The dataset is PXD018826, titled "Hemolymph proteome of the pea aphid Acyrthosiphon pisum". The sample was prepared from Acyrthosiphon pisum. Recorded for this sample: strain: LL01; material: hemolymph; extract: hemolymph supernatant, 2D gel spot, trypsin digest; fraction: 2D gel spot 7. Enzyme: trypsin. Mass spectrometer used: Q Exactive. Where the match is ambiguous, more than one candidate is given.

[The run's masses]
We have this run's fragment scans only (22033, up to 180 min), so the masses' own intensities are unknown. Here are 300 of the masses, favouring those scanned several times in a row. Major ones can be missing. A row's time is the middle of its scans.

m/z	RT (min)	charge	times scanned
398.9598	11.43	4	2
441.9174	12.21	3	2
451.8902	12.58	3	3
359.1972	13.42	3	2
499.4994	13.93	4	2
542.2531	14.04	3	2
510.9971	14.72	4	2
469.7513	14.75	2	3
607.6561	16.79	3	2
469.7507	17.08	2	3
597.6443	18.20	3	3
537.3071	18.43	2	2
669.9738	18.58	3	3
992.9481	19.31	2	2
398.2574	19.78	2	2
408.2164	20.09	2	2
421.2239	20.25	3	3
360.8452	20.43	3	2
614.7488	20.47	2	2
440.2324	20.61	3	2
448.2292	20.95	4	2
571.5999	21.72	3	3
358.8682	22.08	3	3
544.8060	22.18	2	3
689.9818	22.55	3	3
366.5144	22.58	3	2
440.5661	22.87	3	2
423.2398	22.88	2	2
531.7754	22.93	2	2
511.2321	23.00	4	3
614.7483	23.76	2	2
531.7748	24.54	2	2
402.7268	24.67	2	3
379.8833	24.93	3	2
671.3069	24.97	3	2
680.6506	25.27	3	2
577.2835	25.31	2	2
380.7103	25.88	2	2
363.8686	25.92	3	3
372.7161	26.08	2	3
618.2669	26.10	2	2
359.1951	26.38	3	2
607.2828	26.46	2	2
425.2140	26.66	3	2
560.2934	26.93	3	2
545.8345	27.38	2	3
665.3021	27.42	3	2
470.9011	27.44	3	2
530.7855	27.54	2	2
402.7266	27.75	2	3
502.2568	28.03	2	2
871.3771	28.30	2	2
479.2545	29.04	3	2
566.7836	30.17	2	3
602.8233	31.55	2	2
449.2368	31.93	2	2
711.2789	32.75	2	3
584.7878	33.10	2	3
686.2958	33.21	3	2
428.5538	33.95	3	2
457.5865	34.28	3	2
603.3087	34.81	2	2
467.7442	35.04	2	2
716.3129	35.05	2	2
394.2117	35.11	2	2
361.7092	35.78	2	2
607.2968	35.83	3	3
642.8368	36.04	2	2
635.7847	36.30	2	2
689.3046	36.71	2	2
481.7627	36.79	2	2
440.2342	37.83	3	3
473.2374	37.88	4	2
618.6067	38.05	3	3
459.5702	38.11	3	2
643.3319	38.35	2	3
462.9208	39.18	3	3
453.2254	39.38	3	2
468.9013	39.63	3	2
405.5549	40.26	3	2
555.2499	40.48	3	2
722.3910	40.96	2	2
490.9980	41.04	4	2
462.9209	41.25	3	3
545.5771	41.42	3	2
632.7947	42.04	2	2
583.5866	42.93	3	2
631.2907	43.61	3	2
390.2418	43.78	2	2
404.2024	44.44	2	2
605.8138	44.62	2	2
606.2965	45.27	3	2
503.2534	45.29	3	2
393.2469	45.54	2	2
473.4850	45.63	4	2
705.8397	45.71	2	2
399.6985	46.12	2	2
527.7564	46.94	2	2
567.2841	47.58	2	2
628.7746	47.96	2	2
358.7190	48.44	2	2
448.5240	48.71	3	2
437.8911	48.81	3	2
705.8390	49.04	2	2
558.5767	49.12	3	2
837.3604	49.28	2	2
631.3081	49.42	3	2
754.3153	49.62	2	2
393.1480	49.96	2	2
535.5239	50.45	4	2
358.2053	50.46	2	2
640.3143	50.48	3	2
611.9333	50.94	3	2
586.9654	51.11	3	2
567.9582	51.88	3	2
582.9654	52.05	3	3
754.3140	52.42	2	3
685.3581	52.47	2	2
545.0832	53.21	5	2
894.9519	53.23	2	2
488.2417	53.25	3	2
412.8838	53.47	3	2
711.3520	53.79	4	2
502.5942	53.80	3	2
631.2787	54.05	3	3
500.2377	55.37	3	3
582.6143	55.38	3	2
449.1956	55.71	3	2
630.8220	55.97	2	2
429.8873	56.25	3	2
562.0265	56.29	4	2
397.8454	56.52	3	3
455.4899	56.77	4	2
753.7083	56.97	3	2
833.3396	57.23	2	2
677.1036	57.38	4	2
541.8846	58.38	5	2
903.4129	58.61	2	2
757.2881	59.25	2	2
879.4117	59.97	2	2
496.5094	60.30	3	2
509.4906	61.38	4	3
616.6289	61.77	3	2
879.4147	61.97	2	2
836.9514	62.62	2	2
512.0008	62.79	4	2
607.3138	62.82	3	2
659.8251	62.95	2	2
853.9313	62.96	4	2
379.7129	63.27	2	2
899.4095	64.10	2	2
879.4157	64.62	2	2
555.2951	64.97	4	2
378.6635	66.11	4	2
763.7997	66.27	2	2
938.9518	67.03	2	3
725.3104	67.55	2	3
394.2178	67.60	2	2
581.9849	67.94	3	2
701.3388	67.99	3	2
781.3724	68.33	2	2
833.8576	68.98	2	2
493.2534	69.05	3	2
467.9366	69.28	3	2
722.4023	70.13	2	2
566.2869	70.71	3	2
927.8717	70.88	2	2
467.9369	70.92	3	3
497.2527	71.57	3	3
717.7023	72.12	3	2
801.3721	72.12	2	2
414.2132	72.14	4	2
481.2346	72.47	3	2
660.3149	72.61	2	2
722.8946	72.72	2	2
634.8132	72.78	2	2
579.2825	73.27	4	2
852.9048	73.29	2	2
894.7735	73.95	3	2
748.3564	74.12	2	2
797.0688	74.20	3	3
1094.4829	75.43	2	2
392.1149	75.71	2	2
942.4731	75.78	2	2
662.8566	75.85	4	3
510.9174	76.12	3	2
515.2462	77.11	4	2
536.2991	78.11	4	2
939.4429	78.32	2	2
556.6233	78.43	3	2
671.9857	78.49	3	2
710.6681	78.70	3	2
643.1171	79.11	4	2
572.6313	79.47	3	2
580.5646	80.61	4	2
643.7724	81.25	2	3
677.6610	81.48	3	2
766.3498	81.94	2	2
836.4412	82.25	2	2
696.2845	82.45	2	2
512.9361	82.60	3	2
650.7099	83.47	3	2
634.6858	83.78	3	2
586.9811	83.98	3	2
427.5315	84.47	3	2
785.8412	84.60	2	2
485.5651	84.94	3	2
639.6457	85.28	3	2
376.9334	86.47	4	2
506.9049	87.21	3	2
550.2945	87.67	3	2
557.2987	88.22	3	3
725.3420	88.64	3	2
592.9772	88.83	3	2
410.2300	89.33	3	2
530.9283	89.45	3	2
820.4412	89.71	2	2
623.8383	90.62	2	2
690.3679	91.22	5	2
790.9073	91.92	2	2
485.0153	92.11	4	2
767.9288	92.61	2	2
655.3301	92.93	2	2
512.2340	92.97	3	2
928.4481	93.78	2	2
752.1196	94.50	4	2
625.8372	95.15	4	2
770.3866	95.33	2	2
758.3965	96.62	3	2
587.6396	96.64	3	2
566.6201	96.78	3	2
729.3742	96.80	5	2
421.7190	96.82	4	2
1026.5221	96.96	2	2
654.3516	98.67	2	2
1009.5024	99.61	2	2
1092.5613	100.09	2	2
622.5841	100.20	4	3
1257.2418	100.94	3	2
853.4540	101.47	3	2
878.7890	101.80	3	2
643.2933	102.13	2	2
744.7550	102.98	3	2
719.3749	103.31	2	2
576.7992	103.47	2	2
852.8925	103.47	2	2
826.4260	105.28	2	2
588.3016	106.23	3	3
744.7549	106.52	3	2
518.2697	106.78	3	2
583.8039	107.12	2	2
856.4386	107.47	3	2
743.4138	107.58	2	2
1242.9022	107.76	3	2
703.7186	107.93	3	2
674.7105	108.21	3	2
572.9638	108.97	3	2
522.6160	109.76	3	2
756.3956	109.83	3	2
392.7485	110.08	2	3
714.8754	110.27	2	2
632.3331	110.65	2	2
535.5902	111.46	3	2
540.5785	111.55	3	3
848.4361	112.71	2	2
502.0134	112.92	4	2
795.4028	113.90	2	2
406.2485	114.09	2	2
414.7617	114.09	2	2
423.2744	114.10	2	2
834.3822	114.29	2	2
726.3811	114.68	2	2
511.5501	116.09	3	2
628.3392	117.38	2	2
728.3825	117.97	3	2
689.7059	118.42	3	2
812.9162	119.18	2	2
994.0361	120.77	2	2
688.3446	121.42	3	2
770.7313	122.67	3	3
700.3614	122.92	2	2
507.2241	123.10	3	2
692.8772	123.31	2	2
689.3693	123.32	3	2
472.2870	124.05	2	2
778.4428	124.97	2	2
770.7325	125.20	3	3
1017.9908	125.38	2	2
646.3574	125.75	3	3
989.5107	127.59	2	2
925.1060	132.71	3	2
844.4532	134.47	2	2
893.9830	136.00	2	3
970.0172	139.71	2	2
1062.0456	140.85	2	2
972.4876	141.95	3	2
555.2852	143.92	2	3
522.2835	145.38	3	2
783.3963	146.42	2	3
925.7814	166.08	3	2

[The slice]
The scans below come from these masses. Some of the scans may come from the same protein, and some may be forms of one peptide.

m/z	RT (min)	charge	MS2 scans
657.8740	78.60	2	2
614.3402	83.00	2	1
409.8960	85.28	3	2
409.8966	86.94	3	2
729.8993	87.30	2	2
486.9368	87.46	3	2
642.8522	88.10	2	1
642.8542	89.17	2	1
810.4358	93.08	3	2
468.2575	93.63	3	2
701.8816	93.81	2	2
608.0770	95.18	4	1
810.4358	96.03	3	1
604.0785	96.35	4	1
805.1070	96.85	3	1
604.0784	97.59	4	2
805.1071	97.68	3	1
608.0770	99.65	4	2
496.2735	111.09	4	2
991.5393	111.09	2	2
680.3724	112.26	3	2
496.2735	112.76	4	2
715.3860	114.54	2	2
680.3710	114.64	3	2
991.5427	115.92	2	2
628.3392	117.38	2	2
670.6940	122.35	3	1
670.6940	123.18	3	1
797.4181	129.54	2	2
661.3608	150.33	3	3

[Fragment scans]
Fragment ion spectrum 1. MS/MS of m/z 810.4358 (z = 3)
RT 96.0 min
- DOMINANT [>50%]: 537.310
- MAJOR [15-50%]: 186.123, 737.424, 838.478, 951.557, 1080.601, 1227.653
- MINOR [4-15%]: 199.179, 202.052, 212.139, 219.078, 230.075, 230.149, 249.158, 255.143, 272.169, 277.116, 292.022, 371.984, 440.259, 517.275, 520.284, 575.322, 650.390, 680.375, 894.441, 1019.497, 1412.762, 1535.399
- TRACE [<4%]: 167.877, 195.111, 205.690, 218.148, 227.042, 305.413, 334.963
Annotated peaks: y2 = 272.17; y4 = 440.26; y5 = 537.31; y6 = 650.39; y7 = 737.42; y8 = 838.48; y9 = 951.56; y10 = 1080.60; y11 = 1227.65; y13 = 1412.76; b2 = 219.08; y2-NH3 = 255.14; y5-NH3 = 520.28; int GK = 186.12; int PP = 195.11; int TK-H2O = 212.14; int DN = 230.08; int TK = 230.15; int FE = 277.12
Assignment: AM[Oxidation]TKDNNLLGKFELTSIPPAPR - 99%
Source protein: Heat shock 70 kDa protein cognate 4 (A0A8R2A6W2)

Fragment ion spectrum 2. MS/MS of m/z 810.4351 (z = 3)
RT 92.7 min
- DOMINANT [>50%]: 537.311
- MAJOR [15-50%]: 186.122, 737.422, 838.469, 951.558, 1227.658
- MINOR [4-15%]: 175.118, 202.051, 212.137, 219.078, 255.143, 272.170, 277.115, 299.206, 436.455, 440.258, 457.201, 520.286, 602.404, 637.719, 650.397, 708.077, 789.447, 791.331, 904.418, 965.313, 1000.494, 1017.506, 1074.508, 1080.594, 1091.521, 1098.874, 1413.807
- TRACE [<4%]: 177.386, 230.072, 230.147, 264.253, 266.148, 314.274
The same precursor as scan 1, but 3 min earlier. Recurring here: that scan's y4, y5, y6, y7, y8, y9, y10 and y11.
Annotated peaks: y1 = 175.12; y2 = 272.17; y4 = 440.26; y5 = 537.31; y6 = 650.40; y7 = 737.42; y8 = 838.47; y9 = 951.56; y10 = 1080.59; y11 = 1227.66; b2 = 219.08; b7 = 791.33; b8 = 904.42; b9 = 1017.51; b10 = 1074.51; y2-NH3 = 255.14; y5-NH3 = 520.29; int GK = 186.12; int TK-H2O = 212.14; int TK = 230.15; int PPA = 266.15; int FE = 277.12; int LGK = 299.21; int DNNL = 457.20
Assignment: AM[Oxidation]TKDNNLLGKFELTSIPPAPR - 99%
Source protein: Heat shock 70 kDa protein cognate 4 (A0A8R2A6W2)

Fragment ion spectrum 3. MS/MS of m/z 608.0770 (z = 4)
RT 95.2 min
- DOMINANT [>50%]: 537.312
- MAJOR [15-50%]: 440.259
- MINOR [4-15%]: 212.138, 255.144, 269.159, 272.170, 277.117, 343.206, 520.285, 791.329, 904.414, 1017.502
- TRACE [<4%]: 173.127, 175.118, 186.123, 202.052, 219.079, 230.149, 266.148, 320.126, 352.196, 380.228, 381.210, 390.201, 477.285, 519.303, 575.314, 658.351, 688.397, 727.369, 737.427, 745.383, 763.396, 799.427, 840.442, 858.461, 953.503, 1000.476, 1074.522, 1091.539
The same neutral mass as scan 2, at another charge, but 3 min later. The peaks in common include scan 2's b8, b9, b10, y1, y2, y4, y5 and y7.
Annotated peaks: y1 = 175.12; y2 = 272.17; y3 = 343.21; y4 = 440.26; y5 = 537.31; y5 2+ = 269.16; y7 = 737.43; b2 = 219.08; b3 = 320.13; b7 = 791.33; b8 = 904.41; b9 = 1017.50; b10 = 1074.52; y2-NH3 = 255.14; y5-NH3 = 520.29; b9-CH4SO = 953.50; b9-NH3 = 1000.48; int GK = 186.12; int TK-H2O = 212.14; int TK = 230.15; int PPA = 266.15; int FE = 277.12; int FEL = 390.20
Assignment: AM[Oxidation]TKDNNLLGKFELTSIPPAPR - 99%
Source protein: Heat shock 70 kDa protein cognate 4 (A0A8R2A6W2)

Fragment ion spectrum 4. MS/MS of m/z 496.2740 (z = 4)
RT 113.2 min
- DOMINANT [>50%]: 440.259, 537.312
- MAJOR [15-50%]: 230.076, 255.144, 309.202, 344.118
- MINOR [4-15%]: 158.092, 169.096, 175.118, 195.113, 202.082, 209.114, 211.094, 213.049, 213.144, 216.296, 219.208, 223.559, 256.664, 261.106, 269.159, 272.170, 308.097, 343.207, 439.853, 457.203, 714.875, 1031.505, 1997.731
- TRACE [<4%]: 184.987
Against scan 3, the neutral mass is about 447.21 Da lighter. Recurring here: that scan's y1, y2, y3, y4, y5 and y5 2+. Shifted by that mass: that scan's b7 to 344.12 (b3 here), b8 to 457.20 (b4 here).
Annotated peaks: y1 = 175.12; y2 = 272.17; y3 = 343.21; y4 = 440.26; y5 = 537.31; y5 2+ = 269.16; b2 = 230.08; b3 = 344.12; b4 = 457.20; b9 = 1031.51; y1-NH3 = 158.09; y2-NH3 = 255.14; b2-NH3 = 213.05; a2 = 202.08; int PA = 169.10; int PP = 195.11
Assignment: DNNLLGKFELTSIPPAPR - 99%
Source protein: Heat shock 70 kDa protein cognate 4 (A0A8R2A6W2)

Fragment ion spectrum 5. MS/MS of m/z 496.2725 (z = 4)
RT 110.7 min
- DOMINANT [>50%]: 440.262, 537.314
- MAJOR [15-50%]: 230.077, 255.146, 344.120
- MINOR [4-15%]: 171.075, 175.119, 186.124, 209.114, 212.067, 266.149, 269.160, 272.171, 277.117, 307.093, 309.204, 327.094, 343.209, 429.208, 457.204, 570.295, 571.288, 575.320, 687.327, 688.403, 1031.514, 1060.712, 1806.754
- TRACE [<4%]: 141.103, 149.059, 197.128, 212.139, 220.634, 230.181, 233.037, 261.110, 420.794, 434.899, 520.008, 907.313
The same precursor as scan 4, but 2 min earlier. The peaks in common include that scan's b4, b9, y1, y2, y3, y4, y5 and y5 2+.
Annotated peaks: y1 = 175.12; y2 = 272.17; y3 = 343.21; y4 = 440.26; y4 2+ = 220.63; y5 = 537.31; y5 2+ = 269.16; b2 = 230.08; b3 = 344.12; b4 = 457.20; b9 = 1031.51; y2-NH3 = 255.15; b2-H2O = 212.07; b3-NH3 = 327.09; a4 = 429.21; int GK = 186.12; int PPA = 266.15; int FE = 277.12
Assignment: DNNLLGKFELTSIPPAPR - 99%
Source protein: Heat shock 70 kDa protein cognate 4 (A0A8R2A6W2)

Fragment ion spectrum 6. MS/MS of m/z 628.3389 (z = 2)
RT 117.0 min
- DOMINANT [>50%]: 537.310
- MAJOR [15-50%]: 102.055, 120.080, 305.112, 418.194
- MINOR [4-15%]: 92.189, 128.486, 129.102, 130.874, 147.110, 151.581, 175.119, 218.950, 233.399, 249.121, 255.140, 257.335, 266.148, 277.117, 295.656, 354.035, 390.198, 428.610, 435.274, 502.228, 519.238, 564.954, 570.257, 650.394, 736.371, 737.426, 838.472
Relative to scan 5, this peptide measures about 726.40 Da lighter. Recurring here: that scan's y1 and y5. Moved by the same mass: scan 5's b9 to 305.11 (b2 here).
Annotated peaks: y1 = 175.12; y5 = 537.31; y6 = 650.39; y7 = 737.43; y8 = 838.47; b2 = 305.11; b3 = 418.19; b4 = 519.24; y2-NH3 = 255.14; a2 = 277.12; a3 = 390.20; int PPA = 266.15; Imm-E = 102.06; Imm-F = 120.08
Assignment: [Formyl]-FELTSIPPAPR - 85%
Source protein: Heat shock 70 kDa protein cognate 4 (A0A8R2A6W2)

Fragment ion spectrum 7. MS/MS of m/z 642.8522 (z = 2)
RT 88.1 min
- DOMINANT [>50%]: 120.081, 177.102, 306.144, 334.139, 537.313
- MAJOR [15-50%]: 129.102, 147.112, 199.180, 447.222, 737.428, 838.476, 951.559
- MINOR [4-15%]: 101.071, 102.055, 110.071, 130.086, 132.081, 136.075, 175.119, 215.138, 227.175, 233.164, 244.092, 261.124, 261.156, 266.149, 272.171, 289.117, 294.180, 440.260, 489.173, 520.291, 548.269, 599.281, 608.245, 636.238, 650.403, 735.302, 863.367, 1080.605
Relative to scan 6, the neutral mass is about 29.03 Da heavier. The peaks in common include scan 6's y1, y5, y6, y7 and y8. Moved by the same mass: scan 6's b2 to 334.14, b3 to 447.22, b4 to 548.27.
Annotated peaks: y1 = 175.12; y2 = 272.17; y4 = 440.26; y5 = 537.31; y6 = 650.40; y7 = 737.43; y8 = 838.48; y9 = 951.56; y10 = 1080.61; b2 = 334.14; b3 = 447.22; b4 = 548.27; y5-NH3 = 520.29; a1 = 177.10; a2 = 306.14; int LT = 215.14; int PPA = 266.15; Imm-E = 102.06; Imm-F = 120.08
Assignment: [Carbamidomethyl]-FELTSIPPAPR - 85%
Source protein: Heat shock 70 kDa protein cognate 4 (A0A8R2A6W2)

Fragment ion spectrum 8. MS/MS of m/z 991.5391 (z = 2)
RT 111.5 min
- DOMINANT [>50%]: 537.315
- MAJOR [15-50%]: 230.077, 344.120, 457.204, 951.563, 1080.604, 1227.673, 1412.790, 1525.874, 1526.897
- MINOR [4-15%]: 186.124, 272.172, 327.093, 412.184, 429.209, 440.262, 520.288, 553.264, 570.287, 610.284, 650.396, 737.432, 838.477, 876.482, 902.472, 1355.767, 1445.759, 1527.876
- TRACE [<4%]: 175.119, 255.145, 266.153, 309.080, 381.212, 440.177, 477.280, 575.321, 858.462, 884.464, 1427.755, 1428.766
Same neutral mass as scan 5, at another charge. Recurring here: scan 5's b2, b3, b4, y1, y2, y4 and y5.
Annotated peaks: y1 = 175.12; y2 = 272.17; y4 = 440.26; y5 = 537.32; y6 = 650.40; y7 = 737.43; y8 = 838.48; y9 = 951.56; y10 = 1080.60; y11 = 1227.67; y12 = 1355.77; y13 = 1412.79; y14 = 1525.87; b2 = 230.08; b3 = 344.12; b4 = 457.20; b5 = 570.29; b8 = 902.47; b13 = 1445.76; y2-NH3 = 255.15; y5-NH3 = 520.29; b3-NH3 = 327.09; b4-NH3 = 440.18; b5-NH3 = 553.26; b6-NH3 = 610.28; b8-H2O = 884.46; b13-H2O = 1427.76; a4 = 429.21; int GK = 186.12; b13-H2O isotope = 1428.77
Assignment: DNNLLGKFELTSIPPAPR - 99%
Source protein: Heat shock 70 kDa protein cognate 4 (A0A8R2A6W2)

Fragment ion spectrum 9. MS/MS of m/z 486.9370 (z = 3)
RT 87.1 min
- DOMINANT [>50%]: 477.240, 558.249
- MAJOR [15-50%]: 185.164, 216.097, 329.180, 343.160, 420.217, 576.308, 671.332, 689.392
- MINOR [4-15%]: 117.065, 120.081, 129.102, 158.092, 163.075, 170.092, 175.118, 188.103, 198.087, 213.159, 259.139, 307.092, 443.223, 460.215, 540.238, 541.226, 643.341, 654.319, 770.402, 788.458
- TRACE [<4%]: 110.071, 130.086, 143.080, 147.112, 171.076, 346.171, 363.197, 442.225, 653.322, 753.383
Annotated peaks: y1 = 175.12; y3 = 363.20; y4 = 420.22; y5 = 477.24; y6 = 576.31; y7 = 689.39; y8 = 788.46; b2 = 216.10; b3 = 329.18; b4 = 443.22; b5 = 558.25; b6 = 671.33; b7 = 770.40; y1-NH3 = 158.09; y2-NH3 = 259.14; y3-NH3 = 346.17; y5-NH3 = 460.22; b2-H2O = 198.09; b5-H2O = 540.24; b5-NH3 = 541.23; b6-H2O = 653.32; a1 = 117.07; a2 = 188.10; a6 = 643.34; int IV-CO = 185.16; int IV = 213.16; int IND = 343.16; int NDIV = 442.23
Assignment: [Carbamidomethyl]-SAINDIVLVGGSTR - 75%
Source protein: Heat shock 70 kDa protein cognate 4 (A0A8R2A6W2), if the peptide is right

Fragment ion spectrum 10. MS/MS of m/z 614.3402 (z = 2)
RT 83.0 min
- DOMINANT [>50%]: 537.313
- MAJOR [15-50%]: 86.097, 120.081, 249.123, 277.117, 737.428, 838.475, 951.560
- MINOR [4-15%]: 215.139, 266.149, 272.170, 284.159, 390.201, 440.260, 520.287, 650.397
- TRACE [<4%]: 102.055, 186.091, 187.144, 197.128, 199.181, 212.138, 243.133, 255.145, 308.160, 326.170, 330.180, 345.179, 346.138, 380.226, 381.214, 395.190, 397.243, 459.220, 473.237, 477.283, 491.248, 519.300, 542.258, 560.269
Against scan 6, the neutral mass is about 28.00 Da lighter. The peaks in common include that scan's y5, y6, y7 and y8. Moved by the same mass: scan 6's b2 to 277.12, b3 to 390.20, b4 to 491.25.
Annotated peaks: y2 = 272.17; y4 = 440.26; y5 = 537.31; y6 = 650.40; y7 = 737.43; y8 = 838.48; y9 = 951.56; b2 = 277.12; b3 = 390.20; b4 = 491.25; y2-NH3 = 255.15; y5-NH3 = 520.29; b4-H2O = 473.24; b5-H2O = 560.27; a2 = 249.12; int LT-CO = 187.14; int LT-H2O = 197.13; int LT = 215.14; int EL = 243.13; int PPA = 266.15; Imm-L/I = 86.10; Imm-E = 102.06; Imm-F = 120.08
Assignment: FELTSIPPAPR - 99%
Source protein: Heat shock 70 kDa protein cognate 4 (A0A8R2A6W2)

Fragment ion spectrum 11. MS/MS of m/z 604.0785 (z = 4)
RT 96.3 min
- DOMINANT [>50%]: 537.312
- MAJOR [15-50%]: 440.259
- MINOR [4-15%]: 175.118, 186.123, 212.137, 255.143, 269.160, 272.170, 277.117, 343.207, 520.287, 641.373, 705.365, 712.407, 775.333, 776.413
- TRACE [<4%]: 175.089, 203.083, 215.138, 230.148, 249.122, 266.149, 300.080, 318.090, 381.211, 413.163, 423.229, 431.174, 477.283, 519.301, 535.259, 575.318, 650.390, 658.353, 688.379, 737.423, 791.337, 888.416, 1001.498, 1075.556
Relative to scan 3, the neutral mass is about 15.99 Da lighter. The peaks in common include that scan's y1, y2, y3, y4, y5, y5 2+ and y7. Moved by the same mass: that scan's b2 to 203.08, b7 to 775.33, b8 to 888.42, b9 to 1001.50.
Annotated peaks: y1 = 175.12; y2 = 272.17; y3 = 343.21; y4 = 440.26; y5 = 537.31; y5 2+ = 269.16; y6 = 650.39; y7 = 737.42; b2 = 203.08; b7 = 775.33; b8 = 888.42; b9 = 1001.50; y2-NH3 = 255.14; y4-NH3 = 423.23; y5-NH3 = 520.29; a2 = 175.09; int GK = 186.12; int TK-H2O = 212.14; int LT = 215.14; int TK = 230.15; int FE-CO = 249.12; int PPA = 266.15; int FE = 277.12
Assignment: AMTKDNNLLGKFELTSIPPAPR - 99%
Source protein: Heat shock 70 kDa protein cognate 4 (A0A8R2A6W2)

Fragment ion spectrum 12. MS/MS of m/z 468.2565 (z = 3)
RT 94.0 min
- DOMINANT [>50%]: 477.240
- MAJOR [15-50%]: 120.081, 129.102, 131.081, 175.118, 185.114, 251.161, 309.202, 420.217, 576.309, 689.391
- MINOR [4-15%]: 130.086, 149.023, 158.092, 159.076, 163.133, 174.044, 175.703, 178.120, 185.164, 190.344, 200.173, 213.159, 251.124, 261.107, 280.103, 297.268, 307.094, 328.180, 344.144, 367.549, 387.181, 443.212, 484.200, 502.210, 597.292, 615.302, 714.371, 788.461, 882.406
Annotated peaks: y1 = 175.12; y4 = 420.22; y5 = 477.24; y6 = 576.31; y7 = 689.39; y8 = 788.46; b2 = 159.08; b4 = 387.18; b5 = 502.21; b6 = 615.30; b7 = 714.37; y1-NH3 = 158.09; b5-H2O = 484.20; b6-H2O = 597.29; a2 = 131.08; int IV-CO = 185.16; int IV = 213.16; int IN[Deamidated]D = 344.14; int N[Deamidated]DIV = 443.21
Assignment: SAIN[Deamidated]DIVLVGGSTR - 95%
Source protein: Heat shock 70 kDa protein cognate 4 (A0A8R2A6W2)

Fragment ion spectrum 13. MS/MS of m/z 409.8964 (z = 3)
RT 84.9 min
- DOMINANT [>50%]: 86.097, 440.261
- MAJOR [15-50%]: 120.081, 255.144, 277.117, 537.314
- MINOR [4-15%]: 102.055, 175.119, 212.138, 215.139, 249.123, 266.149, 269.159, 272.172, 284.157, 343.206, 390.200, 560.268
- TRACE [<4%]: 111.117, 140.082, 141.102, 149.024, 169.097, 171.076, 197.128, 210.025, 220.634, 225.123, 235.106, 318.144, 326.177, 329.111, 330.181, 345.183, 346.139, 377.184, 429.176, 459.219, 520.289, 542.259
Same neutral mass as scan 10, in a different charge state, but 2 min later. Recurring here: that scan's b2, b3, y2, y4 and y5.
Annotated peaks: y1 = 175.12; y2 = 272.17; y3 = 343.21; y4 = 440.26; y4 2+ = 220.63; y5 = 537.31; y5 2+ = 269.16; b2 = 277.12; b3 = 390.20; y2-NH3 = 255.14; y5-NH3 = 520.29; b5-H2O = 560.27; a2 = 249.12; int PA-CO = 141.10; int PA = 169.10; int LT-H2O = 197.13; int LT = 215.14; int PPA = 266.15; Imm-L/I = 86.10; Imm-E = 102.06; Imm-F = 120.08
Assignment: FELTSIPPAPR - 99%
Source protein: Heat shock 70 kDa protein cognate 4 (A0A8R2A6W2)

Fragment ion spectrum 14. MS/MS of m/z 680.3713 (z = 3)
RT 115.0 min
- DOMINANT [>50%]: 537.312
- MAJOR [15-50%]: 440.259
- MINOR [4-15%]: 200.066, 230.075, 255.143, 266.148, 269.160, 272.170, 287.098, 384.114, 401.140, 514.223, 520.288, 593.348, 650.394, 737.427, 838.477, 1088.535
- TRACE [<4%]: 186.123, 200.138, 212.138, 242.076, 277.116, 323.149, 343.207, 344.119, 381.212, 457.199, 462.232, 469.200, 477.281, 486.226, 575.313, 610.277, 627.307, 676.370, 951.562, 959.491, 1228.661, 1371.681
Relative to scan 4, this peptide measures about 57.03 Da heavier. Shared peaks include scan 4's y2, y3, y4, y5 and y5 2+. Moved by the same mass: that scan's b2 to 287.10, b3 to 401.14, b4 to 514.22, b9 to 1088.54.
Annotated peaks: y2 = 272.17; y3 = 343.21; y4 = 440.26; y5 = 537.31; y5 2+ = 269.16; y6 = 650.39; y7 = 737.43; y8 = 838.48; y9 = 951.56; b2 = 287.10; b3 = 401.14; b4 = 514.22; b5 = 627.31; b8 = 959.49; b9 = 1088.54; y2-NH3 = 255.14; y5-NH3 = 520.29; b3-NH3 = 384.11; b5-NH3 = 610.28; b12-H2O = 1371.68; a4 = 486.23; int GK = 186.12; int PPA = 266.15; int FE = 277.12; int GKFE = 462.23
Assignment: [Carbamidomethyl]-DNNLLGKFELTSIPPAPR - 70%
Source protein: Heat shock 70 kDa protein cognate 4 (A0A8R2A6W2), if the peptide is right

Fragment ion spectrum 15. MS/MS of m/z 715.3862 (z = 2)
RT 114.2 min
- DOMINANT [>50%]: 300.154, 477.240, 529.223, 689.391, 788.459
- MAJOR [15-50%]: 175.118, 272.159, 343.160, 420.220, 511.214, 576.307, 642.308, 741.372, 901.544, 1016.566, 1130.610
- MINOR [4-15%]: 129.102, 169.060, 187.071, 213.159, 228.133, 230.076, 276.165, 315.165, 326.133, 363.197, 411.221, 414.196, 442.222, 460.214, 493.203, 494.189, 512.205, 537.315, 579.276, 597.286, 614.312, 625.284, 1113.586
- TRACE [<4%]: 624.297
Relative to scan 12, this peptide measures about 27.01 Da heavier. Recurring here: scan 12's y1, y4, y5, y6, y7 and y8. Moved by the same mass: that scan's b4 to 414.20, b5 to 529.22, b6 to 642.31, b7 to 741.37.
Annotated peaks: y1 = 175.12; y2 = 276.17; y3 = 363.20; y4 = 420.22; y5 = 477.24; y6 = 576.31; y7 = 689.39; y8 = 788.46; y9 = 901.54; y10 = 1016.57; y11 = 1130.61; b2 = 187.07; b3 = 300.15; b4 = 414.20; b5 = 529.22; b6 = 642.31; b7 = 741.37; y5-NH3 = 460.21; y11-NH3 = 1113.59; b2-H2O = 169.06; b5-H2O = 511.21; b6-H2O = 624.30; b6-NH3 = 625.28; a3 = 272.16; a6 = 614.31; int IV = 213.16; int IN = 228.13; int ND = 230.08; int IND = 343.16
Assignment: [Formyl]-SAINDIVLVGGSTR - 85%
Source protein: Heat shock 70 kDa protein cognate 4 (A0A8R2A6W2)

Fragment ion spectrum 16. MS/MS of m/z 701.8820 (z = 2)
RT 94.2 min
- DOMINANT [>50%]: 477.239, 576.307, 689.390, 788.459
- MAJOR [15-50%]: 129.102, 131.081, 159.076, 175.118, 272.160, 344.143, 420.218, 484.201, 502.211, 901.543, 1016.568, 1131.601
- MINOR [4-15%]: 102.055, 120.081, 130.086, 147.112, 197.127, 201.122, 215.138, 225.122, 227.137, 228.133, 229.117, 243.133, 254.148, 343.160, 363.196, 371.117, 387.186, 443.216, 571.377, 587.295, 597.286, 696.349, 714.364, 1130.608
Same neutral mass as scan 12, in a different charge state and at about the same time. Shared peaks include that scan's b5, b7, y1, y4, y5, y6, y7 and y8.
Annotated peaks: y1 = 175.12; y3 = 363.20; y4 = 420.22; y5 = 477.24; y6 = 576.31; y7 = 689.39; y8 = 788.46; y9 = 901.54; y10 = 1016.57; y11 = 1131.60; b2 = 159.08; b3 = 272.16; b4 = 387.19; b5 = 502.21; b7 = 714.36; b3-H2O = 254.15; b5-H2O = 484.20; b6-H2O = 597.29; b7-H2O = 696.35; a2 = 131.08; int IN[Deamidated]-CO = 201.12; int IN[Deamidated] = 229.12; int IN[Deamidated]D = 344.14
Assignment: SAIN[Deamidated]DIVLVGGSTR - 99%
Source protein: Heat shock 70 kDa protein cognate 4 (A0A8R2A6W2)

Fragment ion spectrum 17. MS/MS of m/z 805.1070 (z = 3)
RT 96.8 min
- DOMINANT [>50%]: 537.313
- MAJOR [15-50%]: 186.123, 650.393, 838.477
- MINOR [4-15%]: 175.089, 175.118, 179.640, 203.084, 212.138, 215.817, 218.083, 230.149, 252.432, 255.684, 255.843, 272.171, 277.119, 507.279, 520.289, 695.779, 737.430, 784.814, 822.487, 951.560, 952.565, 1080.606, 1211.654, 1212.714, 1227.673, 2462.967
Same neutral mass as scan 11, at another charge. Shared peaks include scan 11's b2, y1, y2, y5, y6 and y7.
Annotated peaks: y1 = 175.12; y2 = 272.17; y5 = 537.31; y6 = 650.39; y7 = 737.43; y8 = 838.48; y9 = 951.56; y10 = 1080.61; y11 = 1227.67; b2 = 203.08; y5-NH3 = 520.29; a2 = 175.09; int GK = 186.12; int TK-H2O = 212.14; int TK = 230.15; int FE = 277.12; y9 isotope = 952.57
Assignment: AMTKDNNLLGKFELTSIPPAPR - 90%
Source protein: Heat shock 70 kDa protein cognate 4 (A0A8R2A6W2)

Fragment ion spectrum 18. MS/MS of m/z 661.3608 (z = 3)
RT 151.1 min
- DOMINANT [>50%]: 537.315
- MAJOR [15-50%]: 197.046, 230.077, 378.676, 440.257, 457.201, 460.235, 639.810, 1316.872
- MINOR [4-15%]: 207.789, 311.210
Same neutral mass as scan 5, at another charge, but 40 min later. Shared peaks include scan 5's b2, b4, y4 and y5.
Annotated peaks: y4 = 440.26; y5 = 537.32; b2 = 230.08; b4 = 457.20
Assignment: DNNLLGKFELTSIPPAPR - 60%
Source protein: Heat shock 70 kDa protein cognate 4 (A0A8R2A6W2), if the peptide is right

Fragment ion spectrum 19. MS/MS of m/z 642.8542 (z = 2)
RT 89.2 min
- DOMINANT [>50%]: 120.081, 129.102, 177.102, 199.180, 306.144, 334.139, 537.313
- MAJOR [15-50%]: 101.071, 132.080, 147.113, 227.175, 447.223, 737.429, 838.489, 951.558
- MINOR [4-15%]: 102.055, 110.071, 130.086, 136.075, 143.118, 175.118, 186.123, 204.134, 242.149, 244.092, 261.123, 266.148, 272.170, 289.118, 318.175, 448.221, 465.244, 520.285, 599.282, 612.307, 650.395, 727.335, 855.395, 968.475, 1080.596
The same precursor as scan 7. The peaks in common include that scan's b3, y1, y2, y5, y6, y7, y9 and y10.
Annotated peaks: y1 = 175.12; y2 = 272.17; y5 = 537.31; y6 = 650.40; y7 = 737.43; y9 = 951.56; y10 = 1080.60; b2 = 334.14; b3 = 447.22; y5-NH3 = 520.29; a1 = 177.10; a2 = 306.14; int PPA = 266.15; Imm-E = 102.06; Imm-F = 120.08
Assignment: [Carbamidomethyl]-FELTSIPPAPR - 85%
Source protein: Heat shock 70 kDa protein cognate 4 (A0A8R2A6W2)

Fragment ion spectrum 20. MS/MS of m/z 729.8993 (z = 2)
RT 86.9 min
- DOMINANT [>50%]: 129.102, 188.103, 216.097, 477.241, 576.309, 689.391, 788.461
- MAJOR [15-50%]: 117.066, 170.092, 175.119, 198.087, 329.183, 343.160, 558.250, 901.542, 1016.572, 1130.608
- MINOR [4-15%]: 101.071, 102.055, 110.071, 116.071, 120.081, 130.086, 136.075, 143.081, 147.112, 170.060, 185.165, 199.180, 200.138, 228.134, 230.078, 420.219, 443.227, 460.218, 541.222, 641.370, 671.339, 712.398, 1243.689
Relative to scan 15, the neutral mass is about 29.03 Da heavier. Recurring here: that scan's y4, y5, y6, y7, y8, y9, y10 and y11. Moved by the same mass: that scan's b2 to 216.10, b3 to 329.18, b4 to 443.23, b5 to 558.25, b6 to 671.34.
Annotated peaks: y1 = 175.12; y4 = 420.22; y5 = 477.24; y6 = 576.31; y7 = 689.39; y8 = 788.46; y9 = 901.54; y10 = 1016.57; y11 = 1130.61; y12 = 1243.69; b2 = 216.10; b3 = 329.18; b4 = 443.23; b5 = 558.25; b6 = 671.34; y5-NH3 = 460.22; b2-H2O = 198.09; b5-NH3 = 541.22; a1 = 117.07; a2 = 188.10; int IN-CO = 200.14; int IN = 228.13; int ND = 230.08; int IND = 343.16
Assignment: [Carbamidomethyl]-SAINDIVLVGGSTR - 70%
Source protein: Heat shock 70 kDa protein cognate 4 (A0A8R2A6W2), if the peptide is right

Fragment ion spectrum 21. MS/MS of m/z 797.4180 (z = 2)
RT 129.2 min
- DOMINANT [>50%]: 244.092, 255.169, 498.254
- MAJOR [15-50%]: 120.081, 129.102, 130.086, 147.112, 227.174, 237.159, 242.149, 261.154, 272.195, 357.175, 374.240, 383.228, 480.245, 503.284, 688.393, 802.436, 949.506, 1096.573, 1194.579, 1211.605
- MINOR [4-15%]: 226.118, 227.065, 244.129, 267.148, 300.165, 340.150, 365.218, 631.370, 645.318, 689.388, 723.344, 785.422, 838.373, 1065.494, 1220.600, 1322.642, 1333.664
Annotated peaks: y1 = 147.11; y2 = 261.15; y3 = 374.24; y4 = 503.28; y5 = 631.37; y6 = 688.39; y7 = 802.44; y8 = 949.51; y9 = 1096.57; y10 = 1211.61; b2 = 255.17; b3 = 383.23; b4 = 498.25; b5 = 645.32; b10 = 1220.60; b11 = 1333.66; y1-H2O = 129.10; y1-NH3 = 130.09; y2-NH3 = 244.13; y7-NH3 = 785.42; y10-NH3 = 1194.58; y11-NH3 = 1322.64; b2-H2O = 237.16; b3-H2O = 365.22; b4-H2O = 480.25; a2 = 227.17; int LQ = 242.15; int QD = 244.09; int NGK = 300.17; int LQD = 357.18; Imm-F = 120.08
Assignment: [Formyl]-LLQDFFNGKELNK - 90%
Source protein: Heat shock 70 kDa protein cognate 4 (A0A8R2A6W2)

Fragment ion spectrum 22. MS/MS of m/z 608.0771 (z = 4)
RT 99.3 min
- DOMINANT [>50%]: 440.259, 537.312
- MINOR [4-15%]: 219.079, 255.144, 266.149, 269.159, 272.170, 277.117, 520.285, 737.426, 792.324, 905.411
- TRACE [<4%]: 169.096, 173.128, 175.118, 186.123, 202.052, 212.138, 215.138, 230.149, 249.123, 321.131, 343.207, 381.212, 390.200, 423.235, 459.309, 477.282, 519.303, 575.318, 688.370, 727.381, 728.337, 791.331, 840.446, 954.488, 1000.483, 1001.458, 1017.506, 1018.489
Same precursor as scan 3, but 4 min later. Shared peaks include that scan's b9, y1, y2, y3, y4, y5, y5 2+ and y7.
Annotated peaks: y1 = 175.12; y2 = 272.17; y3 = 343.21; y4 = 440.26; y5 = 537.31; y5 2+ = 269.16; y7 = 737.43; b2 = 219.08; b7 = 791.33; b9 = 1017.51; y2-NH3 = 255.14; y4-NH3 = 423.24; y5-NH3 = 520.29; int PA = 169.10; int GK = 186.12; int TK-H2O = 212.14; int LT = 215.14; int TK = 230.15; int FE-CO = 249.12; int PPA = 266.15; int FE = 277.12; int FEL = 390.20
Assignment: AM[Oxidation]TKDNNLLGKFELTSIPPAPR - 90%
Source protein: Heat shock 70 kDa protein cognate 4 (A0A8R2A6W2)

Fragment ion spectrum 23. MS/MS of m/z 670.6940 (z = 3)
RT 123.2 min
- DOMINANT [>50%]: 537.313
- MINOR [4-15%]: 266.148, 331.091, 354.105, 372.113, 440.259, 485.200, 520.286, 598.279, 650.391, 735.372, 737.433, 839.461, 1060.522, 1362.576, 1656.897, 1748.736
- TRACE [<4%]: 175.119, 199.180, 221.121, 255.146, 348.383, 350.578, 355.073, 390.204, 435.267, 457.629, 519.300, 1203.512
Annotated peaks: y1 = 175.12; y4 = 440.26; y5 = 537.31; y6 = 650.39; y7 = 737.43; b3 = 372.11; b4 = 485.20; b5 = 598.28; y2-NH3 = 255.15; y5-NH3 = 520.29; b3-H2O = 354.11; int PPA = 266.15; int FEL = 390.20
Assignment: [Formyl]-DNNLLGKFELTSIPPAPR - 35%
Source protein: Heat shock 70 kDa protein cognate 4 (A0A8R2A6W2), if the peptide is right

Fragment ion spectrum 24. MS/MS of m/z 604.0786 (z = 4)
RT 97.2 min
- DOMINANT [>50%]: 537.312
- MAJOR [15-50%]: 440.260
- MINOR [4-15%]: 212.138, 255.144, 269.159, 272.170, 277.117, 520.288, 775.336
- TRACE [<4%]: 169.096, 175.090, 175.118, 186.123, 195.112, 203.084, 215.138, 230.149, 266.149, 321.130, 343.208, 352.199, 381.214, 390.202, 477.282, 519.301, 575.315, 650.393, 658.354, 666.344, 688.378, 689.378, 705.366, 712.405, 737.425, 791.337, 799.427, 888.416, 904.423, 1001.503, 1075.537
The same precursor as scan 11. Recurring here: that scan's y1, y2, y3, y4, y5, y5 2+, y6 and y7.
Annotated peaks: y1 = 175.12; y2 = 272.17; y3 = 343.21; y4 = 440.26; y5 = 537.31; y5 2+ = 269.16; y6 = 650.39; y7 = 737.43; b2 = 203.08; b7 = 775.34; b8 = 888.42; b9 = 1001.50; y2-NH3 = 255.14; y5-NH3 = 520.29; a2 = 175.09; int PA = 169.10; int GK = 186.12; int PP = 195.11; int TK-H2O = 212.14; int LT = 215.14; int TK = 230.15; int PPA = 266.15; int FE = 277.12; int FEL = 390.20
Assignment: AMTKDNNLLGKFELTSIPPAPR - 99%
Source protein: Heat shock 70 kDa protein cognate 4 (A0A8R2A6W2)

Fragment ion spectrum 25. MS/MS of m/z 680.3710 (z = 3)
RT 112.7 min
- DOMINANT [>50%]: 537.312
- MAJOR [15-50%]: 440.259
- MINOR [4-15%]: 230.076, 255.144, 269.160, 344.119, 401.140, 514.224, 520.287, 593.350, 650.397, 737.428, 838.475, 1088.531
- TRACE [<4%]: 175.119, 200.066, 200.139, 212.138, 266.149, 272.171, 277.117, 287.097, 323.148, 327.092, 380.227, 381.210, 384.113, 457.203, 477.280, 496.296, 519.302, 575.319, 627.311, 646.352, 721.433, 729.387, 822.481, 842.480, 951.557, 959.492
Against scan 4, this peptide measures about 57.02 Da heavier. Recurring here: that scan's y1, y2, y4, y5 and y5 2+. Shifted by that mass: that scan's b2 to 287.10, b3 to 401.14, b4 to 514.22, b9 to 1088.53.
Annotated peaks: y1 = 175.12; y2 = 272.17; y4 = 440.26; y5 = 537.31; y5 2+ = 269.16; y6 = 650.40; y7 = 737.43; y8 = 838.48; y9 = 951.56; b2 = 287.10; b3 = 401.14; b4 = 514.22; b5 = 627.31; b8 = 959.49; b9 = 1088.53; y2-NH3 = 255.14; y5-NH3 = 520.29; b3-NH3 = 384.11; int PPA = 266.15; int FE = 277.12
Assignment: [Carbamidomethyl]-DNNLLGKFELTSIPPAPR - 65%
Source protein: Heat shock 70 kDa protein cognate 4 (A0A8R2A6W2), if the peptide is right

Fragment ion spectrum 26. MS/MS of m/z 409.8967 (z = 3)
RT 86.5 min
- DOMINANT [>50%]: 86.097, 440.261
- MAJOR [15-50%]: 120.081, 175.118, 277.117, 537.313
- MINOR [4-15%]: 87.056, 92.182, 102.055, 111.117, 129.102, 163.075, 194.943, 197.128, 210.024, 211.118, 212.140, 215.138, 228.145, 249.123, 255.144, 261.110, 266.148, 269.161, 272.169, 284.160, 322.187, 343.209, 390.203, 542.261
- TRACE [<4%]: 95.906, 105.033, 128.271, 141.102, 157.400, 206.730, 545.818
Same precursor as scan 13, but 2 min later. The peaks in common include that scan's b2, b3, y1, y2, y3, y4, y5 and y5 2+.
Annotated peaks: y1 = 175.12; y2 = 272.17; y3 = 343.21; y4 = 440.26; y5 = 537.31; y5 2+ = 269.16; b2 = 277.12; b3 = 390.20; y2-NH3 = 255.14; a2 = 249.12; int LT-H2O = 197.13; int LT = 215.14; int PPA = 266.15; Imm-L/I = 86.10; Imm-E = 102.06; Imm-F = 120.08
Assignment: FELTSIPPAPR - 99%
Source protein: Heat shock 70 kDa protein cognate 4 (A0A8R2A6W2)

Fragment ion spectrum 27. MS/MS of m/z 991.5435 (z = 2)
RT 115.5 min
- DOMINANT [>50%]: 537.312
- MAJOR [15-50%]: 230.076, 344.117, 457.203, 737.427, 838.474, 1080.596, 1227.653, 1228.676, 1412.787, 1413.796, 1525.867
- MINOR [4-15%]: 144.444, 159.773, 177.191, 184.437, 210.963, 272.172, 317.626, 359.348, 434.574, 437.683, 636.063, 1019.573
The same neutral mass as scan 4, at another charge, but 2 min later. The peaks in common include that scan's b2, b3, b4, y2 and y5.
Annotated peaks: y2 = 272.17; y5 = 537.31; y7 = 737.43; y8 = 838.47; y10 = 1080.60; y11 = 1227.65; y13 = 1412.79; y14 = 1525.87; b2 = 230.08; b3 = 344.12; b4 = 457.20; y13 isotope = 1413.80
Assignment: DNNLLGKFELTSIPPAPR - 99%
Source protein: Heat shock 70 kDa protein cognate 4 (A0A8R2A6W2)

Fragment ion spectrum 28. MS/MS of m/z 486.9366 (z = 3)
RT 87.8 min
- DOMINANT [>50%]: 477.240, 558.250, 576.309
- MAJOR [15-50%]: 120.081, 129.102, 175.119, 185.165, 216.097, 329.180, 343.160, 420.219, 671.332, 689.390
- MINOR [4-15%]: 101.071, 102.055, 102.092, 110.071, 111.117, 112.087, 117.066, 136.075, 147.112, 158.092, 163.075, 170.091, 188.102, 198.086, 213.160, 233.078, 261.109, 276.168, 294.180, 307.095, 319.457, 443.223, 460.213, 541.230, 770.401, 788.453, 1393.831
Relative to scan 15, this peptide measures about 29.03 Da heavier. The peaks in common include that scan's y1, y2, y4, y5, y6, y7 and y8. Shifted by that mass: scan 15's b2 to 216.10, b3 to 329.18, b4 to 443.22, b5 to 558.25, b6 to 671.33.
Annotated peaks: y1 = 175.12; y2 = 276.17; y4 = 420.22; y5 = 477.24; y6 = 576.31; y7 = 689.39; y8 = 788.45; b2 = 216.10; b3 = 329.18; b4 = 443.22; b5 = 558.25; b6 = 671.33; b7 = 770.40; y1-NH3 = 158.09; y5-NH3 = 460.21; b2-H2O = 198.09; b5-NH3 = 541.23; a1 = 117.07; a2 = 188.10; int IV-CO = 185.17; int IV = 213.16; int IND = 343.16; Imm-R-NH3 = 112.09
Assignment: [Carbamidomethyl]-SAINDIVLVGGSTR - 75%
Source protein: Heat shock 70 kDa protein cognate 4 (A0A8R2A6W2), if the peptide is right

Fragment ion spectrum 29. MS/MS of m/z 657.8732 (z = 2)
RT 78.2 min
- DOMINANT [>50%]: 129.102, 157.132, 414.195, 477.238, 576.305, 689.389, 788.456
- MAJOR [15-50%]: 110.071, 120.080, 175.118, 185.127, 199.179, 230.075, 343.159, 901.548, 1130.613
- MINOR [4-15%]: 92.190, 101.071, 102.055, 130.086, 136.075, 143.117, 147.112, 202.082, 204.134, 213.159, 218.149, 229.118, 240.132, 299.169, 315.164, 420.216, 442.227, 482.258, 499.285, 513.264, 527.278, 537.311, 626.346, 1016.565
Compared with scan 12, this peptide measures about 88.02 Da lighter. Shared peaks include scan 12's y1, y4, y5, y6, y7 and y8. Moved by the same mass: scan 12's b4 to 299.17 (b3 here), b5 to 414.20 (b4 here), b6 to 527.28 (b5 here), b7 to 626.35 (b6 here).
Annotated peaks: y1 = 175.12; y4 = 420.22; y5 = 477.24; y6 = 576.31; y7 = 689.39; y8 = 788.46; y9 = 901.55; y10 = 1016.57; y11 = 1130.61; b2 = 185.13; b3 = 299.17; b4 = 414.20; b5 = 527.28; b6 = 626.35; a2 = 157.13; a5 = 499.29; int GGS = 202.08; int IV = 213.16; int DI = 229.12; int ND = 230.08; int IND = 343.16; int NDIV = 442.23
Assignment: AINDIVLVGGSTR - 99%
Source protein: Heat shock 70 kDa protein cognate 4 (A0A8R2A6W2)

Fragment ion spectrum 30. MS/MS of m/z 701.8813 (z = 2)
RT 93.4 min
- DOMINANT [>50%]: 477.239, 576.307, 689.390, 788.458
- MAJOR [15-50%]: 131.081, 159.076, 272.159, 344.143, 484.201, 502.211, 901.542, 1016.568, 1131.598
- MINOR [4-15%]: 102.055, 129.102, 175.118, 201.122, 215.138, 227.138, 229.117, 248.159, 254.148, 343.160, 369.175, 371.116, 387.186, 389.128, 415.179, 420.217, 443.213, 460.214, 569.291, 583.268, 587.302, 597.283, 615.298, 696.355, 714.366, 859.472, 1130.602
Same neutral mass as scan 12, at another charge. Shared peaks include scan 12's b6, b7, y1, y4, y5, y6, y7 and y8.
Annotated peaks: y1 = 175.12; y4 = 420.22; y5 = 477.24; y6 = 576.31; y7 = 689.39; y8 = 788.46; y9 = 901.54; y10 = 1016.57; y11 = 1131.60; b2 = 159.08; b3 = 272.16; b4 = 387.19; b5 = 502.21; b6 = 615.30; b7 = 714.37; y5-NH3 = 460.21; b3-H2O = 254.15; b4-H2O = 369.18; b5-H2O = 484.20; b6-H2O = 597.28; b7-H2O = 696.36; a2 = 131.08; a6 = 587.30; int IN[Deamidated]-CO = 201.12; int IN[Deamidated] = 229.12; int IN[Deamidated]D = 344.14; int AIN[Deamidated]D = 415.18; int N[Deamidated]DIV = 443.21
Assignment: SAIN[Deamidated]DIVLVGGSTR - 99%
Source protein: Heat shock 70 kDa protein cognate 4 (A0A8R2A6W2)

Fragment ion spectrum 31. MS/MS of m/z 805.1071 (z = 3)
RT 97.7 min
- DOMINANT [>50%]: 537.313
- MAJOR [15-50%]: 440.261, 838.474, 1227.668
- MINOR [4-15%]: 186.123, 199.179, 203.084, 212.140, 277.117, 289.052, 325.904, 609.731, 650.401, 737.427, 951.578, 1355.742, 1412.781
Same precursor as scan 17. The peaks in common include that scan's b2, y5, y6, y7, y8 and y11.
Annotated peaks: y4 = 440.26; y5 = 537.31; y6 = 650.40; y7 = 737.43; y8 = 838.47; y11 = 1227.67; y13 = 1412.78; b2 = 203.08; int GK = 186.12; int FE = 277.12
Assignment: AMTKDNNLLGKFELTSIPPAPR - 90%
Source protein: Heat shock 70 kDa protein cognate 4 (A0A8R2A6W2)

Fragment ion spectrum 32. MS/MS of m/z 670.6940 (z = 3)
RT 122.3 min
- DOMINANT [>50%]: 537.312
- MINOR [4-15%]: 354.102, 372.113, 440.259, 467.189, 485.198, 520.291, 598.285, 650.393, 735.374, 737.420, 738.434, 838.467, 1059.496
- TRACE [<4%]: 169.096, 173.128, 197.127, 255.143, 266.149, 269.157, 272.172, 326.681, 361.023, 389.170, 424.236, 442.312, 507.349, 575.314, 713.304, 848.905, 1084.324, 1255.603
Against scan 27, the neutral mass is about 27.99 Da heavier. Recurring here: that scan's y2, y5, y7 and y8. Moved by the same mass: scan 27's b3 to 372.11, b4 to 485.20.
Annotated peaks: y2 = 272.17; y4 = 440.26; y5 = 537.31; y5 2+ = 269.16; y6 = 650.39; y7 = 737.42; y8 = 838.47; b3 = 372.11; b4 = 485.20; b5 = 598.29; b9 = 1059.50; y2-NH3 = 255.14; y5-NH3 = 520.29; b3-H2O = 354.10; b4-H2O = 467.19; b11-H2O = 1255.60; int PA = 169.10; int PPA = 266.15
Assignment: [Formyl]-DNNLLGKFELTSIPPAPR - 80%
Source protein: Heat shock 70 kDa protein cognate 4 (A0A8R2A6W2), if the peptide is right

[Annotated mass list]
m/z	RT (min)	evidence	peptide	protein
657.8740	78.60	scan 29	AINDIVLVGGSTR	Heat shock 70 kDa protein cognate 4 (A0A8R2A6W2)
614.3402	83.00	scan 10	FELTSIPPAPR	Heat shock 70 kDa protein cognate 4 (A0A8R2A6W2)
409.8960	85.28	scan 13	FELTSIPPAPR	Heat shock 70 kDa protein cognate 4 (A0A8R2A6W2)
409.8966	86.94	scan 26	FELTSIPPAPR	Heat shock 70 kDa protein cognate 4 (A0A8R2A6W2)
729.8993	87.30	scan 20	[Carbamidomethyl]-SAINDIVLVGGSTR (uncertain)	Heat shock 70 kDa protein cognate 4 (A0A8R2A6W2), if the peptide is right
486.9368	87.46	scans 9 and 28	[Carbamidomethyl]-SAINDIVLVGGSTR (uncertain)	Heat shock 70 kDa protein cognate 4 (A0A8R2A6W2), if the peptide is right
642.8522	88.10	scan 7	[Carbamidomethyl]-FELTSIPPAPR	Heat shock 70 kDa protein cognate 4 (A0A8R2A6W2)
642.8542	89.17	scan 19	[Carbamidomethyl]-FELTSIPPAPR	Heat shock 70 kDa protein cognate 4 (A0A8R2A6W2)
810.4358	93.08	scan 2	AM[Oxidation]TKDNNLLGKFELTSIPPAPR	Heat shock 70 kDa protein cognate 4 (A0A8R2A6W2)
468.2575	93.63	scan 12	SAIN[Deamidated]DIVLVGGSTR	Heat shock 70 kDa protein cognate 4 (A0A8R2A6W2)
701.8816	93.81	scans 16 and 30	SAIN[Deamidated]DIVLVGGSTR	Heat shock 70 kDa protein cognate 4 (A0A8R2A6W2)
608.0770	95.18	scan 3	AM[Oxidation]TKDNNLLGKFELTSIPPAPR	Heat shock 70 kDa protein cognate 4 (A0A8R2A6W2)
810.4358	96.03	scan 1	AM[Oxidation]TKDNNLLGKFELTSIPPAPR	Heat shock 70 kDa protein cognate 4 (A0A8R2A6W2)
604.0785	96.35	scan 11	AMTKDNNLLGKFELTSIPPAPR	Heat shock 70 kDa protein cognate 4 (A0A8R2A6W2)
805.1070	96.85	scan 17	AMTKDNNLLGKFELTSIPPAPR	Heat shock 70 kDa protein cognate 4 (A0A8R2A6W2)
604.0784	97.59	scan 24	AMTKDNNLLGKFELTSIPPAPR	Heat shock 70 kDa protein cognate 4 (A0A8R2A6W2)
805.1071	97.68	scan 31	AMTKDNNLLGKFELTSIPPAPR	Heat shock 70 kDa protein cognate 4 (A0A8R2A6W2)
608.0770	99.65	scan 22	AM[Oxidation]TKDNNLLGKFELTSIPPAPR	Heat shock 70 kDa protein cognate 4 (A0A8R2A6W2)
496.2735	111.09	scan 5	DNNLLGKFELTSIPPAPR	Heat shock 70 kDa protein cognate 4 (A0A8R2A6W2)
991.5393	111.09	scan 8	DNNLLGKFELTSIPPAPR	Heat shock 70 kDa protein cognate 4 (A0A8R2A6W2)
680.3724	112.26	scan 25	[Carbamidomethyl]-DNNLLGKFELTSIPPAPR (uncertain)	Heat shock 70 kDa protein cognate 4 (A0A8R2A6W2), if the peptide is right
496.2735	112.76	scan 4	DNNLLGKFELTSIPPAPR	Heat shock 70 kDa protein cognate 4 (A0A8R2A6W2)
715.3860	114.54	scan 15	[Formyl]-SAINDIVLVGGSTR	Heat shock 70 kDa protein cognate 4 (A0A8R2A6W2)
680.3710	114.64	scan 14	[Carbamidomethyl]-DNNLLGKFELTSIPPAPR (uncertain)	Heat shock 70 kDa protein cognate 4 (A0A8R2A6W2), if the peptide is right
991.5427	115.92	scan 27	DNNLLGKFELTSIPPAPR	Heat shock 70 kDa protein cognate 4 (A0A8R2A6W2)
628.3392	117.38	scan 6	[Formyl]-FELTSIPPAPR	Heat shock 70 kDa protein cognate 4 (A0A8R2A6W2)
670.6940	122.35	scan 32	[Formyl]-DNNLLGKFELTSIPPAPR (uncertain)	Heat shock 70 kDa protein cognate 4 (A0A8R2A6W2), if the peptide is right
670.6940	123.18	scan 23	[Formyl]-DNNLLGKFELTSIPPAPR (only a guess)	Heat shock 70 kDa protein cognate 4 (A0A8R2A6W2), if the peptide is right
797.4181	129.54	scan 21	[Formyl]-LLQDFFNGKELNK	Heat shock 70 kDa protein cognate 4 (A0A8R2A6W2)
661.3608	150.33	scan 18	DNNLLGKFELTSIPPAPR (uncertain)	Heat shock 70 kDa protein cognate 4 (A0A8R2A6W2), if the peptide is right

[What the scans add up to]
- Scans 1, 2, 3, 4, 5, 6, 7, 8, 10, 11, 12, 13, 15, 16, 17, 19, 21, 22, 24, 26, 27, 29, 30 and 31: 6 peptides of Heat shock 70 kDa protein cognate 4 (A0A8R2A6W2). These scans cover residues 330-343, 350-362 and 449-470 of its 654 residues. Scans 9, 14, 18, 20, 23, 25, 28 and 32 may belong here too.